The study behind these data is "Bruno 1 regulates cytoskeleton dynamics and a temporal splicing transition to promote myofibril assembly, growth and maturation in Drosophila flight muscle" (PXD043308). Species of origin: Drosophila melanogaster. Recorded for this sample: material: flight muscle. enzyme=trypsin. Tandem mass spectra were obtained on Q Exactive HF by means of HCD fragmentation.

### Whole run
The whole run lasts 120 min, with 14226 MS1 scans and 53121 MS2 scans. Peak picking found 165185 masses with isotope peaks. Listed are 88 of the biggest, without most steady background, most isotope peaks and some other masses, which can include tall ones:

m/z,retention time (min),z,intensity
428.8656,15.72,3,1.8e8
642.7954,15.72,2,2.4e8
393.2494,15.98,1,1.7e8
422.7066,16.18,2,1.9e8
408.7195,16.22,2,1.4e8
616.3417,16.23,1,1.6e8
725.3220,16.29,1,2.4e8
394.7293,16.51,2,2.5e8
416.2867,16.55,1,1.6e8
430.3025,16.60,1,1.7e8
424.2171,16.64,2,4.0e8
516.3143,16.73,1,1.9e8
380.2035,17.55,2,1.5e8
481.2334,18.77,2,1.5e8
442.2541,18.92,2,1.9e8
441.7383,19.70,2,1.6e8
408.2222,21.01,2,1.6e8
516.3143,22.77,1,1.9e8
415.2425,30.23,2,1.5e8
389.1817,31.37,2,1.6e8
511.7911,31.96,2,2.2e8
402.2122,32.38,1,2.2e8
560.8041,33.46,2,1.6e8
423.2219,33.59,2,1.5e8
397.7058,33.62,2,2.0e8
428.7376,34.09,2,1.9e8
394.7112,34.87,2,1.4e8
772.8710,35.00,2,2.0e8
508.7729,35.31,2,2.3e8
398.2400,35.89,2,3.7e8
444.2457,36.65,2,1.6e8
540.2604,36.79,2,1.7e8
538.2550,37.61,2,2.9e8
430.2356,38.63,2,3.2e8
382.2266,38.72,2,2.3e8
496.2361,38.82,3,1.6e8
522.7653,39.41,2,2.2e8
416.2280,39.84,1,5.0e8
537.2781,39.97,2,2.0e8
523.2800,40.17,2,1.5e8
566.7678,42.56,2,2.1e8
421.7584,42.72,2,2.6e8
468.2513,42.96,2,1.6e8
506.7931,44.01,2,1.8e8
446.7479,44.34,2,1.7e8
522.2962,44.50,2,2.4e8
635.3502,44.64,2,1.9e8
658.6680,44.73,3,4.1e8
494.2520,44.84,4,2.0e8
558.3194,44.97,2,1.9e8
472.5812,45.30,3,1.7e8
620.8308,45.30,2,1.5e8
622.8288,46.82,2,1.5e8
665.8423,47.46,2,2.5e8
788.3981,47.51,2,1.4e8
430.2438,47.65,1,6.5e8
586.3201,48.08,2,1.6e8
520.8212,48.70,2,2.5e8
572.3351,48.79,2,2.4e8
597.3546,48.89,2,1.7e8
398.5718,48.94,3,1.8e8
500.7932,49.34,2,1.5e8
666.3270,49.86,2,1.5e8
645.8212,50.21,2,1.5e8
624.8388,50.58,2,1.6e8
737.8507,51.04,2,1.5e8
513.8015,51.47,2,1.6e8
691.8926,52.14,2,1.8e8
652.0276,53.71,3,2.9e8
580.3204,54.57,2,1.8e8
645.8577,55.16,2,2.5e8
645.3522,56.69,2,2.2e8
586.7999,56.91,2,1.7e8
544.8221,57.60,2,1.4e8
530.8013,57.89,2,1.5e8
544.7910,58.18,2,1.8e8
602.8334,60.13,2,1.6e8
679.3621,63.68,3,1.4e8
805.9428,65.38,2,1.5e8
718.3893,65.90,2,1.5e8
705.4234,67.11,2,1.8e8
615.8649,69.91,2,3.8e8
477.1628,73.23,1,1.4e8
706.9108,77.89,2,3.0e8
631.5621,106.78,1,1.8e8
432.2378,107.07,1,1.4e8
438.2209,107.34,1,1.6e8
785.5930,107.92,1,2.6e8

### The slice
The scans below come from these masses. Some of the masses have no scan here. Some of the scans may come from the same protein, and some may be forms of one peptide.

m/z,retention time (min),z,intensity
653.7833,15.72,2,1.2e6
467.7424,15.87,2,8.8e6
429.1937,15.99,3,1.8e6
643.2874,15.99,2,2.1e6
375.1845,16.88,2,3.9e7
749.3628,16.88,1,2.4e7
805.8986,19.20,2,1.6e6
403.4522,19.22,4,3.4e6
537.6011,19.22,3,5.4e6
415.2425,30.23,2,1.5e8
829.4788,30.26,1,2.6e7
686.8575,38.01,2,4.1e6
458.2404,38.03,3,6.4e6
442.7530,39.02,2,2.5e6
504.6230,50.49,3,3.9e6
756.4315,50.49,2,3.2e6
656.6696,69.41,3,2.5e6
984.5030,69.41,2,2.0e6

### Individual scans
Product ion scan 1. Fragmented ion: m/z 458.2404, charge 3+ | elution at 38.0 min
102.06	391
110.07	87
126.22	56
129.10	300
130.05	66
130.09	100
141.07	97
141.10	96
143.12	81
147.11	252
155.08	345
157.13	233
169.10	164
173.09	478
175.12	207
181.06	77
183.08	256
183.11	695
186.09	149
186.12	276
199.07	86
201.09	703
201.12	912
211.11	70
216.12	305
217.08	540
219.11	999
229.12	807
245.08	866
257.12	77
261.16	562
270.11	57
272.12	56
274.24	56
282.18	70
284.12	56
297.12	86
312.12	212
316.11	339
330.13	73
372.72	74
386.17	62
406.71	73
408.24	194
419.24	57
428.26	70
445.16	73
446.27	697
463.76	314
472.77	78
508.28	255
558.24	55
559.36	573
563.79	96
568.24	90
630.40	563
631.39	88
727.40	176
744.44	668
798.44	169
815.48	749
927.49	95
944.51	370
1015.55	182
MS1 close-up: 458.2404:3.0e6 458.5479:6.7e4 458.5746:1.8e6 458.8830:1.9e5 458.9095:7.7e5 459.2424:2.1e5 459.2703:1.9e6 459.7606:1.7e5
Sequence: LDEAEANALK[Carbamidomethyl]GGK [moderate]
Source protein: Myosin heavy chain, muscle (Mhc, P05661), if the peptide is right
Labelled peaks:
m/z 102.06: imm(E)
m/z 129.10: y1-H2O
m/z 130.09: y1-NH3
m/z 147.11: y1
m/z 173.09: int EA-CO
m/z 183.08: int EA-H2O
m/z 186.09: int AN
m/z 186.12: y2-H2O
m/z 201.09: int EA
m/z 201.12: a2
m/z 211.11: b2-H2O
m/z 217.08: int DE-CO
m/z 229.12: b2
m/z 245.08: int DE
m/z 257.12: int ANA
m/z 261.16: y3
m/z 272.12: int AEA
m/z 312.12: int EAE-H2O
m/z 316.11: int DEA
m/z 330.13: int EAE
m/z 372.72: y7^2
m/z 386.17: int AEAN
m/z 408.24: y8^2
m/z 428.26: y4-H2O
m/z 445.16: int DEAE
m/z 446.27: y4
m/z 463.76: y9-H2O^2
m/z 472.77: y9^2
m/z 508.28: y10^2
m/z 558.24: b5
m/z 559.36: y5
m/z 563.79: y11-H2O^2
m/z 630.40: y6
m/z 727.40: y7-NH3
m/z 744.44: y7
m/z 798.44: y8-NH3
m/z 815.48: y8
m/z 927.49: y9-NH3
m/z 944.51: y9
m/z 1015.55: y10

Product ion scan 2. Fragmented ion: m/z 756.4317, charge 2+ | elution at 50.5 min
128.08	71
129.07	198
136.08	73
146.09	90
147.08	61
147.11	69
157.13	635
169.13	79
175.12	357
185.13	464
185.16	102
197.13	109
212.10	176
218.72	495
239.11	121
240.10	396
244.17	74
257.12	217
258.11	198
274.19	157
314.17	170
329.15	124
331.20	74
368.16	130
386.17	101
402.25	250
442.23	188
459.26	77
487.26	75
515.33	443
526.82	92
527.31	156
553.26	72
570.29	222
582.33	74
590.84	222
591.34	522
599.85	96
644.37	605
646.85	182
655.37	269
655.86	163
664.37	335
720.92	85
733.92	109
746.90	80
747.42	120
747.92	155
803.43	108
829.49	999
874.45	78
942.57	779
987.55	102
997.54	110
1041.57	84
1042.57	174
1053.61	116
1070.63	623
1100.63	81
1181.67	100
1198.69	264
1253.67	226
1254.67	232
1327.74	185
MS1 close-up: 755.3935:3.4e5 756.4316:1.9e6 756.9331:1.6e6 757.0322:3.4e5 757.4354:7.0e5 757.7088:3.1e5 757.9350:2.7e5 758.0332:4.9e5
Sequence: ALEQQIK[Carbamidomethyl]ELQVR [moderate]
Source protein: Myosin heavy chain, muscle (Mhc, P05661), if the peptide is right
Labelled peaks:
m/z 157.13: a2
m/z 175.12: y1
m/z 185.13: b2
m/z 240.10: int EQ-H2O
m/z 257.12: int QQ
m/z 258.11: int EQ
m/z 274.19: y2
m/z 314.17: b3
m/z 368.16: int EQQ-H2O
m/z 386.17: int EQQ
m/z 402.25: y3
m/z 442.23: b4
m/z 515.33: y4
m/z 526.82: y8-H2O^2
m/z 527.31: y8-NH3^2
m/z 553.26: b5-NH3
m/z 570.29: b5
m/z 590.84: y9-H2O^2
m/z 591.34: y9-NH3^2
m/z 599.85: y9^2
m/z 644.37: y5
m/z 655.37: y10-H2O^2
m/z 655.86: y10-NH3^2
m/z 664.37: y10^2
m/z 720.92: y11^2
m/z 747.92: parent-NH3^2
m/z 829.49: y6
m/z 942.57: y7
m/z 997.54: b8
m/z 1053.61: y8-NH3
m/z 1070.63: y8
m/z 1181.67: y9-NH3
m/z 1198.69: y9
m/z 1327.74: y10

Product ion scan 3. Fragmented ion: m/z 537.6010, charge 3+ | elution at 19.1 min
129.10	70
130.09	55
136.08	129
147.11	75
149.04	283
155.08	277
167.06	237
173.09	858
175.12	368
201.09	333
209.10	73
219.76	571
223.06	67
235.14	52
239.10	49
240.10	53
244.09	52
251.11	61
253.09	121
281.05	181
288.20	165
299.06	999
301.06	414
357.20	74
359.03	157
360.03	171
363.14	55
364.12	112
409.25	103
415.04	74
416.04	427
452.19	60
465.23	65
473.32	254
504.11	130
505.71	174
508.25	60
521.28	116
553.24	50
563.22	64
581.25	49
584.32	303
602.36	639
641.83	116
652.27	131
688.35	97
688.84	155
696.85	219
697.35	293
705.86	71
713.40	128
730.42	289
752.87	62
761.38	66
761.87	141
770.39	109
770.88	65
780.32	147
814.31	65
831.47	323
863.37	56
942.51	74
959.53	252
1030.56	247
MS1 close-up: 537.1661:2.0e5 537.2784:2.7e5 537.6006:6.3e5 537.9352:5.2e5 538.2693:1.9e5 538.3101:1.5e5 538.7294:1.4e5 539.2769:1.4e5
Sequence: AEQDHAQTQEK[Carbamidomethyl]LR [high]
Source protein: Myosin heavy chain, muscle (Mhc, P05661)
Labelled peaks:
m/z 173.09: a2
m/z 175.12: y1
m/z 201.09: b2
m/z 209.10: int HA
m/z 244.09: int QD
m/z 253.09: int DH
m/z 288.20: y2
m/z 357.20: y5-NH3^2
m/z 452.19: int QDHA
m/z 473.32: y3
m/z 563.22: b5-H2O
m/z 584.32: y9^2
m/z 602.36: y4
m/z 641.83: y10^2
m/z 652.27: b6
m/z 696.85: y11-H2O^2
m/z 697.35: y11-NH3^2
m/z 705.86: y11^2
m/z 713.40: y5-NH3
m/z 730.42: y5
m/z 761.38: y12-H2O^2
m/z 761.87: y12-NH3^2
m/z 770.39: y12^2
m/z 780.32: b7
m/z 831.47: y6
m/z 863.37: b8-H2O
m/z 942.51: y7-NH3
m/z 959.53: y7
m/z 1030.56: y8

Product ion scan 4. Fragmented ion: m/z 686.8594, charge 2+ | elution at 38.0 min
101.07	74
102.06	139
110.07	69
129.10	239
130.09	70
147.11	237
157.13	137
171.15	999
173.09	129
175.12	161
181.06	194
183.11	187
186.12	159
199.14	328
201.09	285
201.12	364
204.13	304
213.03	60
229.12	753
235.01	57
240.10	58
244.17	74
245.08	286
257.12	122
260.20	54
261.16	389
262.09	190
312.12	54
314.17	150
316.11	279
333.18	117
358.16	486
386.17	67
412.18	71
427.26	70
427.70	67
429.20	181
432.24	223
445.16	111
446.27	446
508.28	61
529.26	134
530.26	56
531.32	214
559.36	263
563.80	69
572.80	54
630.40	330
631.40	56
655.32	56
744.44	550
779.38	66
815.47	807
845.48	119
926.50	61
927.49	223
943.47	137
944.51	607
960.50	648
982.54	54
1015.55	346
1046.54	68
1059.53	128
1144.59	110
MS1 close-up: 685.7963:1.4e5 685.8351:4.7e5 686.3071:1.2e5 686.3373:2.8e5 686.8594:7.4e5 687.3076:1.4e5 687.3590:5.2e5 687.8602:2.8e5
Sequence: LDEAEANALK[Carbamidomethyl]GGK [high]
Source protein: Myosin heavy chain, muscle (Mhc, P05661)
Labelled peaks:
m/z 102.06: imm(E)
m/z 129.10: y1-H2O
m/z 130.09: y1-NH3
m/z 147.11: y1
m/z 173.09: int EA-CO
m/z 186.12: y2-H2O
m/z 201.09: int EA
m/z 201.12: a2
m/z 204.13: y2
m/z 229.12: b2
m/z 245.08: int DE
m/z 257.12: int ANA
m/z 261.16: y3
m/z 316.11: int DEA
m/z 358.16: b3
m/z 386.17: int AEAN
m/z 429.20: b4
m/z 445.16: int DEAE
m/z 446.27: y4
m/z 508.28: y10^2
m/z 559.36: y5
m/z 563.80: y11-H2O^2
m/z 572.80: y11^2
m/z 744.44: y7
m/z 815.47: y8
m/z 926.50: y9-H2O
m/z 927.49: y9-NH3
m/z 944.51: y9
m/z 1015.55: y10
m/z 1144.59: y11

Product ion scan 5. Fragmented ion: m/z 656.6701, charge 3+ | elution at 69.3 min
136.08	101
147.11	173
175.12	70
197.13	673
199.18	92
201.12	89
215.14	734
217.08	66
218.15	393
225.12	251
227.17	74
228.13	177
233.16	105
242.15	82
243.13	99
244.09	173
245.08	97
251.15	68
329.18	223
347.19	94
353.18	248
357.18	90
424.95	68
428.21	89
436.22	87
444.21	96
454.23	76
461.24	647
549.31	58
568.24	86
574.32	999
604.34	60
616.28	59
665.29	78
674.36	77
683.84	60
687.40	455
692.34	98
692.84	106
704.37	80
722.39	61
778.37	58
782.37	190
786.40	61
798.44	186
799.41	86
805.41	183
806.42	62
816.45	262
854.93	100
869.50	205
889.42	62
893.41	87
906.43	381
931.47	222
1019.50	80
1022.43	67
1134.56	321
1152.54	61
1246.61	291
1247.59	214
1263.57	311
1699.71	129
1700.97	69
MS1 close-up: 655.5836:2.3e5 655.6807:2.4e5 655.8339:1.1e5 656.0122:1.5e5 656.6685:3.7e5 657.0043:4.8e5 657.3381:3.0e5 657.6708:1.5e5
Sequence: ELQTLHSDLDELLNEAK [very high]
Source protein: Myosin heavy chain, muscle (Mhc, P05661)
Labelled peaks:
m/z 147.11: y1
m/z 199.18: int LL-CO
m/z 201.12: y2-NH3
m/z 215.14: a2
m/z 217.08: int DE-CO
m/z 218.15: y2
m/z 225.12: b2-H2O
m/z 227.17: int LL
m/z 228.13: int LN
m/z 242.15: int LQ
m/z 243.13: b2
m/z 244.09: int NE
m/z 245.08: int DE
m/z 251.15: int LH
m/z 329.18: y3-H2O
m/z 347.19: y3
m/z 353.18: b3-H2O
m/z 357.18: int LNE
m/z 428.21: int LNEA
m/z 444.21: y4-NH3
m/z 454.23: b4-H2O
m/z 461.24: y4
m/z 574.32: y5
m/z 687.40: y6
m/z 692.34: y12^2
m/z 692.84: y12^2 isotope
m/z 704.37: b6-H2O
m/z 722.39: b6
m/z 798.44: y7-H2O
m/z 799.41: y14^2
m/z 816.45: y7
m/z 854.93: y15-NH3^2
m/z 906.43: b8-H2O
m/z 931.47: y8
m/z 1019.50: b9-H2O
m/z 1134.56: b10-H2O
m/z 1152.54: b10
m/z 1246.61: y11
m/z 1263.57: b11-H2O

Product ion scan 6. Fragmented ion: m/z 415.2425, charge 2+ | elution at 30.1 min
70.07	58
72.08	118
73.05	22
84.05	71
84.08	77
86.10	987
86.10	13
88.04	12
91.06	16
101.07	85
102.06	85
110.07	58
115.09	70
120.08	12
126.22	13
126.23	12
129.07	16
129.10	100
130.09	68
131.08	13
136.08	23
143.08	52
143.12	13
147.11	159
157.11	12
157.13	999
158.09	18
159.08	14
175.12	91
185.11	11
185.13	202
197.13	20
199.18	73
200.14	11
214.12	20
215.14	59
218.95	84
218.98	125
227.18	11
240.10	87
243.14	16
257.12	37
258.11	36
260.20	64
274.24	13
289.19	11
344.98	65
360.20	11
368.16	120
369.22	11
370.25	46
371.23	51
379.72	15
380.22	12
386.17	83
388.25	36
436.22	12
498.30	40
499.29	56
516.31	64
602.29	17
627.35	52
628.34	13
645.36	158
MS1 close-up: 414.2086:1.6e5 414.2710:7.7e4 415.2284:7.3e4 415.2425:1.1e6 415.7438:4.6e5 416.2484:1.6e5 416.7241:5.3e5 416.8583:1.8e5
Sequence: ALEQQIK [very high]
Source protein: Myosin heavy chain, muscle (Mhc, P05661)
Labelled peaks:
m/z 84.05: imm(E-H2O)
m/z 84.08: imm(K-NH3)
m/z 86.10: imm(L/I)
m/z 101.07: imm(Q)
m/z 102.06: imm(E)
m/z 129.10: y1-H2O
m/z 130.09: y1-NH3
m/z 147.11: y1
m/z 157.13: a2
m/z 185.13: b2
m/z 215.14: int LE-CO
m/z 240.10: int EQ-H2O
m/z 243.14: int LE
m/z 257.12: int QQ
m/z 258.11: int EQ
m/z 260.20: y2
m/z 368.16: int EQQ-H2O
m/z 370.25: y3-H2O
m/z 371.23: y3-NH3
m/z 379.72: y6^2
m/z 386.17: int EQQ
m/z 388.25: y3
m/z 498.30: y4-H2O
m/z 499.29: y4-NH3
m/z 516.31: y4
m/z 627.35: y5-H2O
m/z 645.36: y5

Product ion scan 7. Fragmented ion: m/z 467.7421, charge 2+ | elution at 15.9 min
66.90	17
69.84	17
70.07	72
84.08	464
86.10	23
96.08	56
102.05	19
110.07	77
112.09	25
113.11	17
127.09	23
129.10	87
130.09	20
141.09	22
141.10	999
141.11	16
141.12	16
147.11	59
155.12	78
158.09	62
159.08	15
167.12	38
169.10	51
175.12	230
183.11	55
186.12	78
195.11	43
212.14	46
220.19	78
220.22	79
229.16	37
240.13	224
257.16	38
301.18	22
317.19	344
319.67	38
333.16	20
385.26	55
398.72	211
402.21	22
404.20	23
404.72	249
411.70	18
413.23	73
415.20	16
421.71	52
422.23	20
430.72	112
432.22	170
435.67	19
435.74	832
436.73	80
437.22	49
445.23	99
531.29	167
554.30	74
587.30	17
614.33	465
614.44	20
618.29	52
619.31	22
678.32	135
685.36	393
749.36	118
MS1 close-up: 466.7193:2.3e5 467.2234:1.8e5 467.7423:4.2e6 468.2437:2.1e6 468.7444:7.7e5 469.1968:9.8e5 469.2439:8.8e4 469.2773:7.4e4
Sequence: K[Carbamidomethyl]AM[Oxidation]VDAAR [moderate] or [Carbamidomethyl]-KAM[Oxidation]VDAAR [very low]
These differ only in where the modification sits.
Source protein: Myosin heavy chain, muscle (Mhc, P05661)
Labelled peaks for the first candidate:
m/z 112.09: imm(R-NH3)
m/z 158.09: y1-NH3
m/z 175.12: y1
m/z 229.16: a2
m/z 240.13: b2-NH3
m/z 257.16: b2
m/z 317.19: y3
m/z 404.20: b3
m/z 432.22: y4
m/z 435.74: parent-CH4SO^2
m/z 531.29: y5
m/z 554.30: b5-CH4SO
m/z 614.33: y6-CH4SO
m/z 618.29: b5
m/z 678.32: y6
m/z 685.36: y7-CH4SO
m/z 749.36: y7

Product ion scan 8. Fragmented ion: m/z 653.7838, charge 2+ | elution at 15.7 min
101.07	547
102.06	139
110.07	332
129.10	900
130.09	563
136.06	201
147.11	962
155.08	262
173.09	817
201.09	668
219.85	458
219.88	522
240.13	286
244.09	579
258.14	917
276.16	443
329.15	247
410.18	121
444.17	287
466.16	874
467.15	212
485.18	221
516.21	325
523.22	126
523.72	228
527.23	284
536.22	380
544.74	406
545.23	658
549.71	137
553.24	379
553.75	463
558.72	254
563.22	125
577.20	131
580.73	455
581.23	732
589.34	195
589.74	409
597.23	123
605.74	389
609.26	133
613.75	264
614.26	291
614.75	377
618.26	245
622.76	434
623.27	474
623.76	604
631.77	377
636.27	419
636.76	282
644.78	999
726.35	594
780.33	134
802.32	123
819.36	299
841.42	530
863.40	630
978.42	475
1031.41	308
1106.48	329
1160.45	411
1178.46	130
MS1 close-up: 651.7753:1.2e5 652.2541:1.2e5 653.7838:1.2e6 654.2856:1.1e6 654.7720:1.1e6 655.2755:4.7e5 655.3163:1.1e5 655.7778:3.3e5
Sequence: no reliable match

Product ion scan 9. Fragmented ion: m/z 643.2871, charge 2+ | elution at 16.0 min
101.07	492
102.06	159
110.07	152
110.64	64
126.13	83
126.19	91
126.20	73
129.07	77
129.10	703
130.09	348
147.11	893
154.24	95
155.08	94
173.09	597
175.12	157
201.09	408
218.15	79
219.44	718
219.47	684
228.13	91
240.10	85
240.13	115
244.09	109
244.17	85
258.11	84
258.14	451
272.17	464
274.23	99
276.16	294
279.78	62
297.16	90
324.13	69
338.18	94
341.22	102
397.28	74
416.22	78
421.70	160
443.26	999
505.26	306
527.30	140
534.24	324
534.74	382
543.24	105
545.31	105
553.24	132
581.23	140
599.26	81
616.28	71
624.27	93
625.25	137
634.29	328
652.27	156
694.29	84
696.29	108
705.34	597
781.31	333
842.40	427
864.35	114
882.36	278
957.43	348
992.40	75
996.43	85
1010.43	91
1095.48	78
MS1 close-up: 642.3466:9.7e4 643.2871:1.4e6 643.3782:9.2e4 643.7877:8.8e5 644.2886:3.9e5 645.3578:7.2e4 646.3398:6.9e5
Against scan 3, this peptide measures about 325.22 Da lighter. Recurring here: scan 3's b2 and b6. Shifted by that mass, divided by the ion's charge: that scan's y8 to 705.34 (y6 here), y9^2 to 421.70 (y7^2 here), y11^2 to 543.24 (y9^2 here).
Sequence: AEQDHAQ[Deamidated]TQEK [very high]
Source protein: Myosin heavy chain, muscle (Mhc, P05661)
Labelled peaks:
m/z 101.07: imm(Q)
m/z 102.06: imm(E)
m/z 110.07: imm(H)
m/z 129.10: y1-H2O
m/z 130.09: y1-NH3
m/z 147.11: y1
m/z 173.09: a2
m/z 201.09: b2
m/z 244.09: int QD
m/z 258.14: y2-H2O
m/z 276.16: y2
m/z 324.13: int DHA
m/z 421.70: y7^2
m/z 505.26: y4
m/z 534.24: y9-H2O^2
m/z 534.74: y9-NH3^2
m/z 543.24: y9^2
m/z 553.24: a5
m/z 581.23: b5
m/z 599.26: y10-NH3^2
m/z 634.29: parent-H2O^2
m/z 652.27: b6
m/z 705.34: y6
m/z 781.31: b7
m/z 842.40: y7
m/z 864.35: b8-H2O
m/z 882.36: b8
m/z 957.43: y8
m/z 992.40: b9-H2O
m/z 1010.43: b9

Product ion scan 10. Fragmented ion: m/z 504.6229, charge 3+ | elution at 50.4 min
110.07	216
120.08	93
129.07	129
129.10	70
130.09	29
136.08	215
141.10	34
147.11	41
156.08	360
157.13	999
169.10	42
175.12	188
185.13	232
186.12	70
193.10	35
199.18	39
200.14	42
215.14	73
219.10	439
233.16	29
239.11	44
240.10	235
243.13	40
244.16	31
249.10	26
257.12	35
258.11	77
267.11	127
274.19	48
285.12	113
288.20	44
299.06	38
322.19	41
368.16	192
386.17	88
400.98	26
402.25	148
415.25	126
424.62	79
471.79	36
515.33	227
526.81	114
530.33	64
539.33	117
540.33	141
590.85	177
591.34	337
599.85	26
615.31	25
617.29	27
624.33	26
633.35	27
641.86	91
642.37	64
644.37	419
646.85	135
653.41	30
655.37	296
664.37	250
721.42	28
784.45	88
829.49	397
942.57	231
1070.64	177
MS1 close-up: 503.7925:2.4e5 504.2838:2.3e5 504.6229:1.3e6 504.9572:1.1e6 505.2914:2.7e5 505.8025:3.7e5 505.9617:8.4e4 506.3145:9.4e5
Against scan 6, the neutral mass is about 682.38 Da heavier. Shared peaks include scan 6's b2. Shifted by that mass: that scan's y1 to 829.49 (y6 here), y2 to 942.57 (y7 here), y3 to 1070.64 (y8 here).
Sequence: ALEQQIK[Carbamidomethyl]ELQVR [high]
Source protein: Myosin heavy chain, muscle (Mhc, P05661)
Labelled peaks:
m/z 157.13: a2
m/z 175.12: y1
m/z 185.13: b2
m/z 215.14: int LE-CO
m/z 240.10: int EQ-H2O
m/z 243.13: int LE
m/z 257.12: int QQ
m/z 258.11: int EQ
m/z 274.19: y2
m/z 368.16: int EQQ-H2O
m/z 386.17: int EQQ
m/z 402.25: y3
m/z 415.25: y6^2
m/z 471.79: y7^2
m/z 515.33: y4
m/z 526.81: y8-H2O^2
m/z 590.85: y9-H2O^2
m/z 591.34: y9-NH3^2
m/z 599.85: y9^2
m/z 644.37: y5
m/z 655.37: y10-H2O^2
m/z 664.37: y10^2
m/z 829.49: y6
m/z 942.57: y7
m/z 1070.64: y8

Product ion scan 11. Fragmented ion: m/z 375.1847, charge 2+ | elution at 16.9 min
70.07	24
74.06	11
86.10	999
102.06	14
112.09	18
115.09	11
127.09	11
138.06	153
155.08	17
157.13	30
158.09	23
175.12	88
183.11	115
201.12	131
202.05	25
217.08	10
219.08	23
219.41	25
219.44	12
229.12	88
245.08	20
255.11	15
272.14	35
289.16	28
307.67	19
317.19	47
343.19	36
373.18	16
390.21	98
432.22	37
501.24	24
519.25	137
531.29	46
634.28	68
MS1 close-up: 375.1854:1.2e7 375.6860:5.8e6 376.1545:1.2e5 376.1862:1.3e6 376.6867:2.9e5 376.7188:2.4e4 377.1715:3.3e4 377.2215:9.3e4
Sequence: AM[Oxidation]VDAAR [high]
Source protein: Myosin heavy chain, muscle (Mhc, P05661)
Labelled peaks:
m/z 112.09: imm(R-NH3)
m/z 155.08: b2-CH4SO
m/z 158.09: y1-NH3
m/z 175.12: y1
m/z 219.08: b2
m/z 317.19: y3
m/z 343.19: parent-CH4SO^2
m/z 432.22: y4
m/z 531.29: y5

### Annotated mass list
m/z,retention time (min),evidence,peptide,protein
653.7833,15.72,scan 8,not assigned,-
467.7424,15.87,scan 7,K[Carbamidomethyl]AM[Oxidation]VDAAR (site uncertain),Mhc
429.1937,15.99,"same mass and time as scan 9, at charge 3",AEQDHAQ[Deamidated]TQEK,Mhc
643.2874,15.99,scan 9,AEQDHAQ[Deamidated]TQEK,Mhc
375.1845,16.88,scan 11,AM[Oxidation]VDAAR,Mhc
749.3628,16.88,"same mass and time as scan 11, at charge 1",AM[Oxidation]VDAAR,Mhc
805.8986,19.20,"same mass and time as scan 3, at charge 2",AEQDHAQTQEK[Carbamidomethyl]LR,Mhc
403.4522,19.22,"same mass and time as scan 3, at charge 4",AEQDHAQTQEK[Carbamidomethyl]LR,Mhc
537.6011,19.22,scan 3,AEQDHAQTQEK[Carbamidomethyl]LR,Mhc
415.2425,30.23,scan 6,ALEQQIK,Mhc
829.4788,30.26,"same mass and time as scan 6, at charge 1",ALEQQIK,Mhc
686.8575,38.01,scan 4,LDEAEANALK[Carbamidomethyl]GGK,Mhc
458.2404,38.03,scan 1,LDEAEANALK[Carbamidomethyl]GGK (uncertain),"Mhc, if the peptide is right"
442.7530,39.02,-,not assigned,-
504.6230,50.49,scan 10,ALEQQIK[Carbamidomethyl]ELQVR,Mhc
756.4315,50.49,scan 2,ALEQQIK[Carbamidomethyl]ELQVR (uncertain),"Mhc, if the peptide is right"
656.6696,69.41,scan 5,ELQTLHSDLDELLNEAK,Mhc
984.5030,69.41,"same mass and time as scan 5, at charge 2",ELQTLHSDLDELLNEAK,Mhc

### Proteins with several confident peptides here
- Scans 3, 4, 5, 6, 7, 9, 10 and 11: 8 peptides of Myosin heavy chain, muscle (Mhc, P05661). These scans cover residues 1732-1748, 1756-1763, 1770-1782 and 1784-1808 of its 1962 residues. Scans 1 and 2 may belong here too.